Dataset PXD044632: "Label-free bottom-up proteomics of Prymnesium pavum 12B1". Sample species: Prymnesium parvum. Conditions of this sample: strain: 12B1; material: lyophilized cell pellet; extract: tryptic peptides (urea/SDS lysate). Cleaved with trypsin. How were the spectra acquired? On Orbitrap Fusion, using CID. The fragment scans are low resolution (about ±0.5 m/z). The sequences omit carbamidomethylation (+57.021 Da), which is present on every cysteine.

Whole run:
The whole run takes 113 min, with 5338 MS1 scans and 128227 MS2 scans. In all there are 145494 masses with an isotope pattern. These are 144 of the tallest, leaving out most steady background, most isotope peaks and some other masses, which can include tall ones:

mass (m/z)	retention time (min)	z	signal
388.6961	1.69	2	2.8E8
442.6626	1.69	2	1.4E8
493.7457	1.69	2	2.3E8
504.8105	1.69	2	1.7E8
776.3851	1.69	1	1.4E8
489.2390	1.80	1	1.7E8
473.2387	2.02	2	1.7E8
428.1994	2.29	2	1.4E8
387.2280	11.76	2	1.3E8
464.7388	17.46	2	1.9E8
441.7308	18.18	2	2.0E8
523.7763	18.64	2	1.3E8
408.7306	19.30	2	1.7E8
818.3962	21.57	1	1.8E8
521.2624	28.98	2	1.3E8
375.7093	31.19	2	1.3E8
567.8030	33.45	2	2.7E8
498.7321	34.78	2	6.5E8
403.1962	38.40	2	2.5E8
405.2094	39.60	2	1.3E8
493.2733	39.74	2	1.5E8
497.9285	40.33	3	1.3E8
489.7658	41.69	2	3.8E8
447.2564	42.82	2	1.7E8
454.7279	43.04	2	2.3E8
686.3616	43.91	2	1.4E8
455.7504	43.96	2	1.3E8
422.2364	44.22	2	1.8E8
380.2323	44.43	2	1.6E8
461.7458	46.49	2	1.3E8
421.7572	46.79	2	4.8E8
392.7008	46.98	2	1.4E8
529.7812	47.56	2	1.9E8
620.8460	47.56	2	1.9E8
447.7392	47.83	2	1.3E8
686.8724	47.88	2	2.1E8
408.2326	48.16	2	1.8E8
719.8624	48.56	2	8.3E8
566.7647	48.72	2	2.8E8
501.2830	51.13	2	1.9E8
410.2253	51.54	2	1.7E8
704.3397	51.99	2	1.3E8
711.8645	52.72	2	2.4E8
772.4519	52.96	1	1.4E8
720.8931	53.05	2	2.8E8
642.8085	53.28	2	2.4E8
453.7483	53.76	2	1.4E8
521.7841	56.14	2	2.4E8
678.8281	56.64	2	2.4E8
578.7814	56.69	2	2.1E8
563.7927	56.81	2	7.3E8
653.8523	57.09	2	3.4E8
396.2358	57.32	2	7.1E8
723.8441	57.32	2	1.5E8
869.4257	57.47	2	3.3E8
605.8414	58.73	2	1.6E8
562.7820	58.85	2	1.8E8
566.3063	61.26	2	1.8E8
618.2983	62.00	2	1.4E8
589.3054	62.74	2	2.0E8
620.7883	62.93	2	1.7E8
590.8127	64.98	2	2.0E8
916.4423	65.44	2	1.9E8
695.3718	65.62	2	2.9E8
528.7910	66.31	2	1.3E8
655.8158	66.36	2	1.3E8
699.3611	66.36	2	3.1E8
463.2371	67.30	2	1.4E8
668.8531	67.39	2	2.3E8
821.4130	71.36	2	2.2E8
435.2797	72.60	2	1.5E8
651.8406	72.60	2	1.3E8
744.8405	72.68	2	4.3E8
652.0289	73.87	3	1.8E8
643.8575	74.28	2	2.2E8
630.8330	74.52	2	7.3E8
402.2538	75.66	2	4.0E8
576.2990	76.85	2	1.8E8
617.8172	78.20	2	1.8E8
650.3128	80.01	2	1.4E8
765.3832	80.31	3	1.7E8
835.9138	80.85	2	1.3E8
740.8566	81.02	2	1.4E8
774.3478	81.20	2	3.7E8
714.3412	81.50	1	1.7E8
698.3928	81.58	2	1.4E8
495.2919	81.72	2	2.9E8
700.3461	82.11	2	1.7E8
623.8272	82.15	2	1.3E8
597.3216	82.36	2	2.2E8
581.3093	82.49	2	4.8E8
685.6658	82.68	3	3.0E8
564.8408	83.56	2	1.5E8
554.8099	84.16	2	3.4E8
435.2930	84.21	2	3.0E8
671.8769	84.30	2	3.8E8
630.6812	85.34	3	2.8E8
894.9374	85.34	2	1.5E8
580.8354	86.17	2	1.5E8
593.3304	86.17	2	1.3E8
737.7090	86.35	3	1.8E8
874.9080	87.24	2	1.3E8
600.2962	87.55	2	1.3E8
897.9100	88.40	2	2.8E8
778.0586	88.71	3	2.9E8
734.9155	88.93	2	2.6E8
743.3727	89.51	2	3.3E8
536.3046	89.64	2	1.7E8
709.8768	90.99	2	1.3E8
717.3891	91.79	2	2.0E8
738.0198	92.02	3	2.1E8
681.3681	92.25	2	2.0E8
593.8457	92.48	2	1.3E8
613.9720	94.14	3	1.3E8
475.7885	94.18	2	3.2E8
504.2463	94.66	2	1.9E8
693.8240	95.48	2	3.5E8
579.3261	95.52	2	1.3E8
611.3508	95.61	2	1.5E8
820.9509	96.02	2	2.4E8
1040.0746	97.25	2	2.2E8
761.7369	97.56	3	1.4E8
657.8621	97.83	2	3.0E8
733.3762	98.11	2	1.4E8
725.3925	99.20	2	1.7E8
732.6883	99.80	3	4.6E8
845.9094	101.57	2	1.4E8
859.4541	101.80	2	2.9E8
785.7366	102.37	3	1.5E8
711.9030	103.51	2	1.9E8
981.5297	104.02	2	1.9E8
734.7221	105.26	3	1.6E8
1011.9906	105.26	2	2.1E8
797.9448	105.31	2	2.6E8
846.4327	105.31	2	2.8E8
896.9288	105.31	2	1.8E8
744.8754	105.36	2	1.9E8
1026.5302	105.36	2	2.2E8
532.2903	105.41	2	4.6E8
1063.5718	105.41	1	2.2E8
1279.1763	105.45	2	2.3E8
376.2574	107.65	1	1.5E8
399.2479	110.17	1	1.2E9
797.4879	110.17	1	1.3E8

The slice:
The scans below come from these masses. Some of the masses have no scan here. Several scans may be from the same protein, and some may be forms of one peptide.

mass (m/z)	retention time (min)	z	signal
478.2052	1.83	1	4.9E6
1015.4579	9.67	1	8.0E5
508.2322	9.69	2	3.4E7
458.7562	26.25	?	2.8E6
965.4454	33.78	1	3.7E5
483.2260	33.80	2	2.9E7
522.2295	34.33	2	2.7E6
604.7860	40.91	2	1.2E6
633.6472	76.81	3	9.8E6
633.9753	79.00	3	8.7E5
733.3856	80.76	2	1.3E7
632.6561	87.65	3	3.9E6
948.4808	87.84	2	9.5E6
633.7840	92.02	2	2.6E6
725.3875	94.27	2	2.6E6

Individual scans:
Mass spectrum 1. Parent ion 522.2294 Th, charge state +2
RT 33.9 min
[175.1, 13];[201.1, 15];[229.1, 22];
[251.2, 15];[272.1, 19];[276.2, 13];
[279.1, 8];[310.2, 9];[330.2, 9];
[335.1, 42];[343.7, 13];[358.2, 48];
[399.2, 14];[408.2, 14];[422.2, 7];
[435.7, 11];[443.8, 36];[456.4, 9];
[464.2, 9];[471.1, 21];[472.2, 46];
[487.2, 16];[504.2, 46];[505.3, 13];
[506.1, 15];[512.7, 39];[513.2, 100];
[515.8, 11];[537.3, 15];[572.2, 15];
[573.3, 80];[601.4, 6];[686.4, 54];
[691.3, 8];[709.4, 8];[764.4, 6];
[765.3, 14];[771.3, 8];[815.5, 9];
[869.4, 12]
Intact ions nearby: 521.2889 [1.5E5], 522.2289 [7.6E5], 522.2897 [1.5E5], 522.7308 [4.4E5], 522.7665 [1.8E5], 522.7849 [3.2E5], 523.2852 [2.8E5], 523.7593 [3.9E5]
Potential peptides:
1) (fo)-EAELTHCR: 0.90
Source protein: Uncharacterized protein (AB1Y20_004864, A0AB34IYP7)
Identified fragments:
[175.1, 13] y1;[201.1, 15] a2;[229.1, 22] b2;
[251.2, 15] ?;[272.1, 19] ?;[276.2, 13] ?;
[279.1, 8] ?;[310.2, 9] ?;[330.2, 9] a3;
[335.1, 42] y2;[343.7, 13] y5++;[358.2, 48] b3;
[399.2, 14] ?;[408.2, 14] y6++;[422.2, 7] ?;
[435.7, 11] ?;[443.8, 36] y7++;[456.4, 9] ?;
[464.2, 9] ?;[471.1, 21] b4;[472.2, 46] y3;
[487.2, 16] ?;[504.2, 46] ?;[505.3, 13] ?;
[506.1, 15] ?;[512.7, 39] ?;[513.2, 100] p-H2O++;
[515.8, 11] ?;[537.3, 15] ?;[572.2, 15] b5;
[573.3, 80] y4;[601.4, 6] ?;[686.4, 54] y5;
[691.3, 8] b6-H2O;[709.4, 8] b6;[764.4, 6] ?;
[765.3, 14] ?;[771.3, 8] ?;[815.5, 9] y6;
[869.4, 12] b7

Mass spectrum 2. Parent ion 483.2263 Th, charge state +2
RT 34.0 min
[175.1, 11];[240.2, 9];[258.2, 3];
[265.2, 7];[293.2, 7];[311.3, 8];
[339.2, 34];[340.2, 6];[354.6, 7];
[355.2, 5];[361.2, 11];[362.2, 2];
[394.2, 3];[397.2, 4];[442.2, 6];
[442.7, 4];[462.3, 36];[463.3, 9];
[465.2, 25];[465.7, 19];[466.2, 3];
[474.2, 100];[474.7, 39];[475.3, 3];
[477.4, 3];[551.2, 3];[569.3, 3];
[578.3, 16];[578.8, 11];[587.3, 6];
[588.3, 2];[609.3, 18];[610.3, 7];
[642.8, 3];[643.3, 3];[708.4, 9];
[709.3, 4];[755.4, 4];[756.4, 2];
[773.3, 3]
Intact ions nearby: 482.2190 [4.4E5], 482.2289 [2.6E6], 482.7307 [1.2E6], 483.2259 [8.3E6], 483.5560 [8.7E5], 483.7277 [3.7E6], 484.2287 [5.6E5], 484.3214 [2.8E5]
Potential peptides:
1) EQVM(ox)TWR: 0.99
Source protein: Uncharacterized protein (AB1Y20_004864, A0AB34IYP7)
Identified fragments:
[175.1, 11] y1;[240.2, 9] b2-H2O;[258.2, 3] b2;
[265.2, 7] ?;[293.2, 7] ?;[311.3, 8] ?;
[339.2, 34] b3-H2O;[340.2, 6] ?;[354.6, 7] ?;
[355.2, 5] ?;[361.2, 11] y2;[362.2, 2] y2 iso1;
[394.2, 3] ?;[397.2, 4] ?;[442.2, 6] ?;
[442.7, 4] ?;[462.3, 36] y3;[463.3, 9] y3 iso1;
[465.2, 25] ?;[465.7, 19] ?;[466.2, 3] ?;
[474.2, 100] p-H2O++;[474.7, 39] ?;[475.3, 3] ?;
[477.4, 3] ?;[551.2, 3] ?;[569.3, 3] ?;
[578.3, 16] ?;[578.8, 11] ?;[587.3, 6] b5-H2O;
[588.3, 2] ?;[609.3, 18] y4;[610.3, 7] y4 iso1;
[642.8, 3] ?;[643.3, 3] ?;[708.4, 9] y5;
[709.3, 4] y5 iso1;[755.4, 4] ?;[756.4, 2] ?;
[773.3, 3] b6-H2O

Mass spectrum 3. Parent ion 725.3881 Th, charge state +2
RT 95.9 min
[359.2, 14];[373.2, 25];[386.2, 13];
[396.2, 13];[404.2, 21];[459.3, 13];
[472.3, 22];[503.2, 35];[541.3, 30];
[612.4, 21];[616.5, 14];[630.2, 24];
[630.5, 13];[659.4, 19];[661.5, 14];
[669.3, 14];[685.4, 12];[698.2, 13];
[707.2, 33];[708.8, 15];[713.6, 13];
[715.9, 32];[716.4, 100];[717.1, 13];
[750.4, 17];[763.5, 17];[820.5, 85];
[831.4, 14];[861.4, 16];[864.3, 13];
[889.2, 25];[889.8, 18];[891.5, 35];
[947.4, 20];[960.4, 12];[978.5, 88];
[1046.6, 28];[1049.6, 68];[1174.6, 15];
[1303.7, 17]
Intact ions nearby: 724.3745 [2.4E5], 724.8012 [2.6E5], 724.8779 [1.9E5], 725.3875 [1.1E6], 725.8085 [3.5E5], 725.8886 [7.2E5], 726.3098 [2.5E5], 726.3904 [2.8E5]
Potential peptides:
1) VGMLASAGFLVQEK: 0.99
Source protein: Uncharacterized protein (AB1Y20_004864, A0AB34IYP7)
Identified fragments:
[359.2, 14] ?;[373.2, 25] a4;[386.2, 13] y3-H2O;
[396.2, 13] ?;[404.2, 21] y3;[459.3, 13] ?;
[472.3, 22] b5;[503.2, 35] y4;[541.3, 30] b6-H2O;
[612.4, 21] b7-H2O;[616.5, 14] ?;[630.2, 24] b7;
[630.5, 13] ?;[659.4, 19] a8;[661.5, 14] ?;
[669.3, 14] b8-H2O;[685.4, 12] ?;[698.2, 13] ?;
[707.2, 33] ?;[708.8, 15] ?;[713.6, 13] ?;
[715.9, 32] ?;[716.4, 100] p-H2O++;[717.1, 13] ?;
[750.4, 17] ?;[763.5, 17] y6;[820.5, 85] y7;
[831.4, 14] ?;[861.4, 16] ?;[864.3, 13] ?;
[889.2, 25] ?;[889.8, 18] ?;[891.5, 35] y8;
[947.4, 20] b10;[960.4, 12] ?;[978.5, 88] y9;
[1046.6, 28] b11;[1049.6, 68] y10;[1174.6, 15] b12;
[1303.7, 17] b13

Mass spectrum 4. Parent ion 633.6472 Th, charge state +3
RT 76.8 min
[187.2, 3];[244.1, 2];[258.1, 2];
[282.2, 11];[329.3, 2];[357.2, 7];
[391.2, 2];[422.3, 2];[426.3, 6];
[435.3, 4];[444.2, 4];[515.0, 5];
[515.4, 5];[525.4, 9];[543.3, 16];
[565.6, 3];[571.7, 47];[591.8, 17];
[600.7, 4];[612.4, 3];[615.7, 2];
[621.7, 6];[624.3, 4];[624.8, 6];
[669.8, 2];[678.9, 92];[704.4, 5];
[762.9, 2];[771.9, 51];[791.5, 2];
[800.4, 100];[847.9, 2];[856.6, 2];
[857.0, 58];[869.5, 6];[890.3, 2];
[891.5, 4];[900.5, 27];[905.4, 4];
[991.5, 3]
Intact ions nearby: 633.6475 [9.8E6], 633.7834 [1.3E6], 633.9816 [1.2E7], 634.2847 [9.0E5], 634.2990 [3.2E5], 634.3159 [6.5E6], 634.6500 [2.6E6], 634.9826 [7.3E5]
Potential peptides:
1) VSLGWSSPSEPNHVFQK: 0.99
Source protein: Uncharacterized protein (AB1Y20_004864, A0AB34IYP7)
Identified fragments:
[187.2, 3] b2;[244.1, 2] ?;[258.1, 2] y2-NH3;
[282.2, 11] b3-H2O;[329.3, 2] ?;[357.2, 7] b4;
[391.2, 2] ?;[422.3, 2] y3;[426.3, 6] ?;
[435.3, 4] y7++;[444.2, 4] ?;[515.0, 5] ?;
[515.4, 5] ?;[525.4, 9] b5-H2O;[543.3, 16] b5 or y9++;
[565.6, 3] ?;[571.7, 47] y15+++;[591.8, 17] y10++;
[600.7, 4] ?;[612.4, 3] ?;[615.7, 2] ?;
[621.7, 6] ?;[624.3, 4] ?;[624.8, 6] ?;
[669.8, 2] ?;[678.9, 92] y12++;[704.4, 5] ?;
[762.9, 2] y13-H2O++;[771.9, 51] y13++;[791.5, 2] y14-H2O++;
[800.4, 100] y14++;[847.9, 2] ?;[856.6, 2] ?;
[857.0, 58] y15++;[869.5, 6] y7;[890.3, 2] ?;
[891.5, 4] y16-H2O++;[900.5, 27] y16++;[905.4, 4] ?;
[991.5, 3] ?

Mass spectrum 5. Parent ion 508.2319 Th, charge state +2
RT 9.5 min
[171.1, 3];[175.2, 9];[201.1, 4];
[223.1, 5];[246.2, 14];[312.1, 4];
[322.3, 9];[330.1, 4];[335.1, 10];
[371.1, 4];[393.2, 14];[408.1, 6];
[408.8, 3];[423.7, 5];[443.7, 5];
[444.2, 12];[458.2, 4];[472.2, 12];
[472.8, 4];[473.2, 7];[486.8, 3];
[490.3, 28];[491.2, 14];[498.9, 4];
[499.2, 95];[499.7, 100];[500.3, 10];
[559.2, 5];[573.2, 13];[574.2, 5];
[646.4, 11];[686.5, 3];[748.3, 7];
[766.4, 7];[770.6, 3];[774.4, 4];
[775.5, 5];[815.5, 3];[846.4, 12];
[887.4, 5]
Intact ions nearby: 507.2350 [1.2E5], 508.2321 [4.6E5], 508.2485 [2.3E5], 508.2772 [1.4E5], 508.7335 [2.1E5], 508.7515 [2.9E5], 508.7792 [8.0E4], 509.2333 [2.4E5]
Relative to scan 1, the neutral mass is about 28.00 Da lighter. The peaks in common include that scan's y1, y2, y3, y4, y6, y6++ and y7++. Shifted by that mass: scan 1's b2 to 201.1, b3 to 330.1.
Potential peptides:
1) EAELTHCR: 0.99
Source protein: Uncharacterized protein (AB1Y20_004864, A0AB34IYP7)
Identified fragments:
[171.1, 3] ?;[175.2, 9] y1;[201.1, 4] b2;
[223.1, 5] ?;[246.2, 14] ?;[312.1, 4] b3-H2O;
[322.3, 9] ?;[330.1, 4] b3;[335.1, 10] y2;
[371.1, 4] ?;[393.2, 14] ?;[408.1, 6] y6++;
[408.8, 3] ?;[423.7, 5] ?;[443.7, 5] y7++;
[444.2, 12] ?;[458.2, 4] ?;[472.2, 12] y3;
[472.8, 4] ?;[473.2, 7] ?;[486.8, 3] ?;
[490.3, 28] ?;[491.2, 14] ?;[498.9, 4] ?;
[499.2, 95] p-H2O++;[499.7, 100] ?;[500.3, 10] ?;
[559.2, 5] ?;[573.2, 13] y4;[574.2, 5] y4 iso1;
[646.4, 11] ?;[686.5, 3] ?;[748.3, 7] ?;
[766.4, 7] ?;[770.6, 3] ?;[774.4, 4] ?;
[775.5, 5] ?;[815.5, 3] y6;[846.4, 12] ?;
[887.4, 5] ?

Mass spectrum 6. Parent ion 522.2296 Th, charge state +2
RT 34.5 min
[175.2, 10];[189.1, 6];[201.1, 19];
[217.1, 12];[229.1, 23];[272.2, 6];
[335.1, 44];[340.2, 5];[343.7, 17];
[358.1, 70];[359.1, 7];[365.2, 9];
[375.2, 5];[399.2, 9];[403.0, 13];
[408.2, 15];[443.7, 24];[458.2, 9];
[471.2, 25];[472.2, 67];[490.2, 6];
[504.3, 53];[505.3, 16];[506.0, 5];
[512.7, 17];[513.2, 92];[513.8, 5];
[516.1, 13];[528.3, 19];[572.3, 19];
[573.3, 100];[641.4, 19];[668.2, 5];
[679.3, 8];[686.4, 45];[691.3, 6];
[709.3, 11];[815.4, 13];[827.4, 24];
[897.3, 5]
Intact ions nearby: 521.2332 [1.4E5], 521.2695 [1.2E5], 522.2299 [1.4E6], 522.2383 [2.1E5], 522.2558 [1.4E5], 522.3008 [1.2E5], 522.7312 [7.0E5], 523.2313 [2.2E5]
Same precursor as scan 1. Recurring here: that scan's y2, y3, y4, y5, y5++, y6, y6++ and y7++.
Potential peptides:
1) (fo)-EAELTHCR: 0.90
Source protein: Uncharacterized protein (AB1Y20_004864, A0AB34IYP7)
Identified fragments:
[175.2, 10] y1;[189.1, 6] ?;[201.1, 19] a2;
[217.1, 12] ?;[229.1, 23] b2;[272.2, 6] ?;
[335.1, 44] y2;[340.2, 5] b3-H2O;[343.7, 17] y5++;
[358.1, 70] b3;[359.1, 7] b3 iso1;[365.2, 9] ?;
[375.2, 5] ?;[399.2, 9] y6-H2O++;[403.0, 13] ?;
[408.2, 15] y6++;[443.7, 24] y7++;[458.2, 9] ?;
[471.2, 25] b4;[472.2, 67] y3;[490.2, 6] ?;
[504.3, 53] ?;[505.3, 16] ?;[506.0, 5] ?;
[512.7, 17] ?;[513.2, 92] p-H2O++;[513.8, 5] ?;
[516.1, 13] ?;[528.3, 19] ?;[572.3, 19] b5;
[573.3, 100] y4;[641.4, 19] ?;[668.2, 5] y5-H2O;
[679.3, 8] ?;[686.4, 45] y5;[691.3, 6] b6-H2O;
[709.3, 11] b6;[815.4, 13] y6;[827.4, 24] ?;
[897.3, 5] ?

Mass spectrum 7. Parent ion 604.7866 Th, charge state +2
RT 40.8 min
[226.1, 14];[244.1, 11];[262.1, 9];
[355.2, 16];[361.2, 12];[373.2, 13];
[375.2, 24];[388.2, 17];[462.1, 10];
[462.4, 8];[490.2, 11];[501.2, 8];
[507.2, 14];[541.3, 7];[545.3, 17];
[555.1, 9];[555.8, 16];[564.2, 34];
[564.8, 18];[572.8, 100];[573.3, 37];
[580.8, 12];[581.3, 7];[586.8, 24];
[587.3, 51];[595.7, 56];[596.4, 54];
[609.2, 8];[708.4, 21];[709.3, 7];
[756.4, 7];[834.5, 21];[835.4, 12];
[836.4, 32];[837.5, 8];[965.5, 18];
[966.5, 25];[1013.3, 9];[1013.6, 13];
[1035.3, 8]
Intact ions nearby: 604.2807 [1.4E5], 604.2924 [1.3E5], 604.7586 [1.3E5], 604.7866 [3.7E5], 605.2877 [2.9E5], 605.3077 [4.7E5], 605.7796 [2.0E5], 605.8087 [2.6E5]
Compared with scan 2, the neutral mass is about 243.12 Da heavier. The peaks in common include that scan's y2, y4 and y5. Moved by the same mass: scan 2's b2 to 501.2 (b4 here).
Potential peptides:
1) (fo)-SKEQVM(ox)TWR: 0.85
Source protein: Uncharacterized protein (AB1Y20_004864, A0AB34IYP7)
Identified fragments:
[226.1, 14] b2-H2O;[244.1, 11] b2;[262.1, 9] ?;
[355.2, 16] b3-H2O;[361.2, 12] y2;[373.2, 13] b3;
[375.2, 24] ?;[388.2, 17] ?;[462.1, 10] ?;
[462.4, 8] ?;[490.2, 11] ?;[501.2, 8] b4;
[507.2, 14] ?;[541.3, 7] ?;[545.3, 17] ?;
[555.1, 9] ?;[555.8, 16] ?;[564.2, 34] ?;
[564.8, 18] ?;[572.8, 100] ?;[573.3, 37] ?;
[580.8, 12] ?;[581.3, 7] ?;[586.8, 24] ?;
[587.3, 51] ?;[595.7, 56] p-H2O++;[596.4, 54] ?;
[609.2, 8] y4;[708.4, 21] y5;[709.3, 7] y5 iso1;
[756.4, 7] ?;[834.5, 21] ?;[835.4, 12] ?;
[836.4, 32] y6;[837.5, 8] y6 iso1;[965.5, 18] y7;
[966.5, 25] ?;[1013.3, 9] ?;[1013.6, 13] ?;
[1035.3, 8] ?

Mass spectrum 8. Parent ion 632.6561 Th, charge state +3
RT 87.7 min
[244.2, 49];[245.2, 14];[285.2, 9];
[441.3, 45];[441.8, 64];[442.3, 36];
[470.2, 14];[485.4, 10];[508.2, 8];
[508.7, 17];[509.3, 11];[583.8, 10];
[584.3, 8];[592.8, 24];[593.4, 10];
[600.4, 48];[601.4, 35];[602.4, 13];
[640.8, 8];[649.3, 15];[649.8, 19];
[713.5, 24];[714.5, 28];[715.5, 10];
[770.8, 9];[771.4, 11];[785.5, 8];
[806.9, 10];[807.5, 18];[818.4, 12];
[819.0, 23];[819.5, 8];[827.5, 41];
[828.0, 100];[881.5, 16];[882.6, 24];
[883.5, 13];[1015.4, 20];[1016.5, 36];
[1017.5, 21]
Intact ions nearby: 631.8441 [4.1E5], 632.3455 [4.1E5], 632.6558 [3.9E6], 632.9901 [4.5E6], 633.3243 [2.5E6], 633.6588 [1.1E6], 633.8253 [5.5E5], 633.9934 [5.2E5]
Potential peptides:
1) FHPLFSGDGGPAIDQIPK: 0.99
Source protein: Uncharacterized protein (AB1Y20_004864, A0AB34IYP7)
Identified fragments:
[244.2, 49] y2;[245.2, 14] ?;[285.2, 9] b2;
[441.3, 45] y8++;[441.8, 64] ?;[442.3, 36] ?;
[470.2, 14] ?;[485.4, 10] y4;[508.2, 8] ?;
[508.7, 17] b10++;[509.3, 11] ?;[583.8, 10] ?;
[584.3, 8] y12++;[592.8, 24] ?;[593.4, 10] ?;
[600.4, 48] y5;[601.4, 35] ?;[602.4, 13] ?;
[640.8, 8] ?;[649.3, 15] b13++;[649.8, 19] ?;
[713.5, 24] y6;[714.5, 28] ?;[715.5, 10] ?;
[770.8, 9] b15++;[771.4, 11] ?;[785.5, 8] ?;
[806.9, 10] ?;[807.5, 18] ?;[818.4, 12] b16-NH3++ or b16-H2O++;
[819.0, 23] ?;[819.5, 8] ?;[827.5, 41] ?;
[828.0, 100] ?;[881.5, 16] y8;[882.6, 24] ?;
[883.5, 13] ?;[1015.4, 20] b10;[1016.5, 36] ?;
[1017.5, 21] ?

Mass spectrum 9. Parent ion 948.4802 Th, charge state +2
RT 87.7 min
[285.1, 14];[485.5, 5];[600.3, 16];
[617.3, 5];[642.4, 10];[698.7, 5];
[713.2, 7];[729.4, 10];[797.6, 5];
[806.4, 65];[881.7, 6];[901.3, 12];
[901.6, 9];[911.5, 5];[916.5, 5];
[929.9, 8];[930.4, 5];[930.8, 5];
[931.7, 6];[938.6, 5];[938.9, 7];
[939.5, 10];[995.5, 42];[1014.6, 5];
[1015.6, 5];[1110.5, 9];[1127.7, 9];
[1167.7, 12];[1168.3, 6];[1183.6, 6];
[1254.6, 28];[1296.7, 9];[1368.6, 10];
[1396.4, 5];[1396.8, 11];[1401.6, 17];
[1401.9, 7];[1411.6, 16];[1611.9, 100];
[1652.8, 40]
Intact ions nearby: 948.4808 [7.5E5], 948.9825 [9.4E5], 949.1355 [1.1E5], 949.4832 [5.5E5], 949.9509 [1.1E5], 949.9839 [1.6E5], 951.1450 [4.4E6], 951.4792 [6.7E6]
The same neutral mass as scan 8, at another charge and at about the same time. Recurring here: that scan's b2, b10, y4, y5, y6 and y8.
Potential peptides:
1) FHPLFSGDGGPAIDQIPK: 0.99
Source protein: Uncharacterized protein (AB1Y20_004864, A0AB34IYP7)
Identified fragments:
[285.1, 14] b2;[485.5, 5] y4;[600.3, 16] y5;
[617.3, 5] ?;[642.4, 10] b5;[698.7, 5] ?;
[713.2, 7] y6;[729.4, 10] b6;[797.6, 5] y16-H2O++;
[806.4, 65] y16++;[881.7, 6] y8;[901.3, 12] b8;
[901.6, 9] ?;[911.5, 5] ?;[916.5, 5] ?;
[929.9, 8] ?;[930.4, 5] a9;[930.8, 5] ?;
[931.7, 6] ?;[938.6, 5] y9;[938.9, 7] ?;
[939.5, 10] p-H2O++;[995.5, 42] y10;[1014.6, 5] ?;
[1015.6, 5] b10;[1110.5, 9] y11;[1127.7, 9] ?;
[1167.7, 12] y12;[1168.3, 6] ?;[1183.6, 6] b12;
[1254.6, 28] y13;[1296.7, 9] b13;[1368.6, 10] ?;
[1396.4, 5] ?;[1396.8, 11] ?;[1401.6, 17] y14;
[1401.9, 7] ?;[1411.6, 16] b14;[1611.9, 100] y16;
[1652.8, 40] b16

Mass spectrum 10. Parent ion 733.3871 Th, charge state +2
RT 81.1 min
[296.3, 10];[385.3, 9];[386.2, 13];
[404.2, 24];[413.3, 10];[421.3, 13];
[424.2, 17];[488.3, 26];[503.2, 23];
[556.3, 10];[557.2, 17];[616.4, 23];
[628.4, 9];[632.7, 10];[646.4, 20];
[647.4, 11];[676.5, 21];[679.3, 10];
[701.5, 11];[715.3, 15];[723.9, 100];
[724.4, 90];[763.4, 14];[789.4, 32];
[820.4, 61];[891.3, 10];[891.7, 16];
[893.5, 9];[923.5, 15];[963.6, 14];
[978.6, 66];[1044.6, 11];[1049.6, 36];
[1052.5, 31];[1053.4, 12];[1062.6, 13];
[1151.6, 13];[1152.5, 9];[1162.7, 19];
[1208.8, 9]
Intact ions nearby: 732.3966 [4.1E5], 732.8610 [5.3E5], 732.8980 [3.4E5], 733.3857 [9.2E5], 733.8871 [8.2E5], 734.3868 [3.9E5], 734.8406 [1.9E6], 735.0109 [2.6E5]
Compared with scan 3, the neutral mass is about 16.00 Da heavier. The peaks in common include that scan's y3, y4, y6, y7, y8, y9 and y10. Shifted by that mass: scan 3's b5 to 488.3, b7 to 646.4, b10 to 963.6, b11 to 1062.6.
Potential peptides:
1) VGM(ox)LASAGFLVQEK: 0.99
Source protein: Uncharacterized protein (AB1Y20_004864, A0AB34IYP7)
Identified fragments:
[296.3, 10] ?;[385.3, 9] ?;[386.2, 13] y3-H2O;
[404.2, 24] y3;[413.3, 10] ?;[421.3, 13] ?;
[424.2, 17] ?;[488.3, 26] b5;[503.2, 23] y4;
[556.3, 10] ?;[557.2, 17] b6-H2O;[616.4, 23] y5;
[628.4, 9] b7-H2O;[632.7, 10] ?;[646.4, 20] b7;
[647.4, 11] b7 iso1;[676.5, 21] ?;[679.3, 10] ?;
[701.5, 11] ?;[715.3, 15] ?;[723.9, 100] p-H2O++;
[724.4, 90] ?;[763.4, 14] y6;[789.4, 32] ?;
[820.4, 61] y7;[891.3, 10] ?;[891.7, 16] y8;
[893.5, 9] ?;[923.5, 15] ?;[963.6, 14] b10;
[978.6, 66] y9;[1044.6, 11] b11-H2O;[1049.6, 36] y10;
[1052.5, 31] ?;[1053.4, 12] ?;[1062.6, 13] b11;
[1151.6, 13] ?;[1152.5, 9] ?;[1162.7, 19] y11;
[1208.8, 9] ?

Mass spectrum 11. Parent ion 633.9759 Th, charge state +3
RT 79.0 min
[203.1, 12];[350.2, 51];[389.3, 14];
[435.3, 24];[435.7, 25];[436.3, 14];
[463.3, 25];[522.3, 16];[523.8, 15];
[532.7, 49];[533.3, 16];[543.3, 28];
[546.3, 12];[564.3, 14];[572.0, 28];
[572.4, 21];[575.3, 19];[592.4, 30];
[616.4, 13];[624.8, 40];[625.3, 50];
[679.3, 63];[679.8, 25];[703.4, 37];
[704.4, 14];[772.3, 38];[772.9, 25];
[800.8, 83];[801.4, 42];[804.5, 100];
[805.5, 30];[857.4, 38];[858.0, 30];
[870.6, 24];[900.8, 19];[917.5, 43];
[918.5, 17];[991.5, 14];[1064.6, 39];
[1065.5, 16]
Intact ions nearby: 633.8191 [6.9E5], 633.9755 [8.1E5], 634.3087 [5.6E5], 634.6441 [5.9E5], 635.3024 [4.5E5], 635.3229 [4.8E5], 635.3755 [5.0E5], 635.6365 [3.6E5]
Compared with scan 4, this peptide measures about 0.99 Da heavier. Recurring here: that scan's y7++, y12++, y13++, y14++, y15++ and y16++.
Potential peptides:
1) VSLGWSSPSEPNHVFQ(deam)K: 0.70
2) VSLGWSSPSEPN(deam)HVFQK: 0.25
The fragments leave the site open.
Source protein: Uncharacterized protein (AB1Y20_004864, A0AB34IYP7)
Identified fragments, taking the likeliest candidate:
[203.1, 12] ?;[350.2, 51] ?;[389.3, 14] ?;
[435.3, 24] ?;[435.7, 25] y7++;[436.3, 14] ?;
[463.3, 25] ?;[522.3, 16] y4;[523.8, 15] ?;
[532.7, 49] ?;[533.3, 16] ?;[543.3, 28] b5;
[546.3, 12] ?;[564.3, 14] b11++;[572.0, 28] ?;
[572.4, 21] y15+++;[575.3, 19] ?;[592.4, 30] y10++;
[616.4, 13] ?;[624.8, 40] ?;[625.3, 50] ?;
[679.3, 63] y12++;[679.8, 25] ?;[703.4, 37] ?;
[704.4, 14] ?;[772.3, 38] y13++;[772.9, 25] ?;
[800.8, 83] y14++;[801.4, 42] ?;[804.5, 100] ?;
[805.5, 30] ?;[857.4, 38] y15++;[858.0, 30] ?;
[870.6, 24] y7;[900.8, 19] y16++;[917.5, 43] ?;
[918.5, 17] ?;[991.5, 14] ?;[1064.6, 39] ?;
[1065.5, 16] ?

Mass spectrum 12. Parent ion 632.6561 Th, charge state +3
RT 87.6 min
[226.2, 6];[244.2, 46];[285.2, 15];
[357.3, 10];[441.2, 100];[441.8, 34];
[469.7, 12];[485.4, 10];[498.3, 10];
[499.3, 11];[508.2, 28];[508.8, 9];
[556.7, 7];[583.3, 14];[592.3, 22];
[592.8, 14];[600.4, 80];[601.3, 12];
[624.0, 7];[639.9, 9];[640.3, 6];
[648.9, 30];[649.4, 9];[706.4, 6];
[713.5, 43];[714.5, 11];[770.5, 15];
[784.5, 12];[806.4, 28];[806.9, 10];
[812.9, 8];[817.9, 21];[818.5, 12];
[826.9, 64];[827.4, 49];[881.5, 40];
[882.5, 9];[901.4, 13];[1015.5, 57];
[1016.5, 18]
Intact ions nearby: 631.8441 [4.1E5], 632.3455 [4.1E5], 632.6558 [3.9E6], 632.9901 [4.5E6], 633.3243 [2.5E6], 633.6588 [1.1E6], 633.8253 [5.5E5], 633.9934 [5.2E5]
Same precursor as scan 8 and at about the same time. Shared peaks include that scan's b13++, b15++, y2, y4, y5, y6, y8 and y8++.
Potential peptides:
1) FHPLFSGDGGPAIDQIPK: 0.99
Source protein: Uncharacterized protein (AB1Y20_004864, A0AB34IYP7)
Identified fragments:
[226.2, 6] y2-H2O;[244.2, 46] y2;[285.2, 15] b2;
[357.3, 10] y3;[441.2, 100] y8++;[441.8, 34] ?;
[469.7, 12] y9++;[485.4, 10] y4;[498.3, 10] y10++;
[499.3, 11] b10-H2O++;[508.2, 28] b10++;[508.8, 9] ?;
[556.7, 7] b11++;[583.3, 14] b12-H2O++ or y5-NH3;[592.3, 22] b12++;
[592.8, 14] ?;[600.4, 80] y5;[601.3, 12] y5 iso1;
[624.0, 7] ?;[639.9, 9] b13-H2O++;[640.3, 6] ?;
[648.9, 30] b13++;[649.4, 9] ?;[706.4, 6] b14++;
[713.5, 43] y6;[714.5, 11] y6 iso1;[770.5, 15] b15++;
[784.5, 12] y7;[806.4, 28] y16++;[806.9, 10] ?;
[812.9, 8] ?;[817.9, 21] b16-H2O++;[818.5, 12] ?;
[826.9, 64] b16++;[827.4, 49] ?;[881.5, 40] y8;
[882.5, 9] y8 iso1;[901.4, 13] b8;[1015.5, 57] b10;
[1016.5, 18] b10 iso1

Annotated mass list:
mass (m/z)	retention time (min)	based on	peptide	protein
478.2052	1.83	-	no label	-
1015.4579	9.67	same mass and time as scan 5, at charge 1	EAELTHCR	Uncharacterized protein (A0AB34IYP7)
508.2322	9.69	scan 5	EAELTHCR	Uncharacterized protein (A0AB34IYP7)
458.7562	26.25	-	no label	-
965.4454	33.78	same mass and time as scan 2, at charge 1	EQVM(ox)TWR	Uncharacterized protein (A0AB34IYP7)
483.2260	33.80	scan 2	EQVM(ox)TWR	Uncharacterized protein (A0AB34IYP7)
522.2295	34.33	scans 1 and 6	(fo)-EAELTHCR	Uncharacterized protein (A0AB34IYP7)
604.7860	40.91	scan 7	(fo)-SKEQVM(ox)TWR	Uncharacterized protein (A0AB34IYP7)
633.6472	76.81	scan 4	VSLGWSSPSEPNHVFQK	Uncharacterized protein (A0AB34IYP7)
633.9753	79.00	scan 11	VSLGWSSPSEPNHVFQ(deam)K (site uncertain)	Uncharacterized protein (A0AB34IYP7)
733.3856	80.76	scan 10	VGM(ox)LASAGFLVQEK	Uncharacterized protein (A0AB34IYP7)
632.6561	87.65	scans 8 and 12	FHPLFSGDGGPAIDQIPK	Uncharacterized protein (A0AB34IYP7)
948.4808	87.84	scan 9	FHPLFSGDGGPAIDQIPK	Uncharacterized protein (A0AB34IYP7)
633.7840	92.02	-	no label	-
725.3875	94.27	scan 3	VGMLASAGFLVQEK	Uncharacterized protein (A0AB34IYP7)

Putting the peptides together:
- Scans 1, 2, 3, 4, 5, 6, 7, 8, 9, 10, 11 and 12: 6 peptides of Uncharacterized protein (AB1Y20_004864, A0AB34IYP7). These scans cover residues 65-113 and 134-150 of its 216 residues.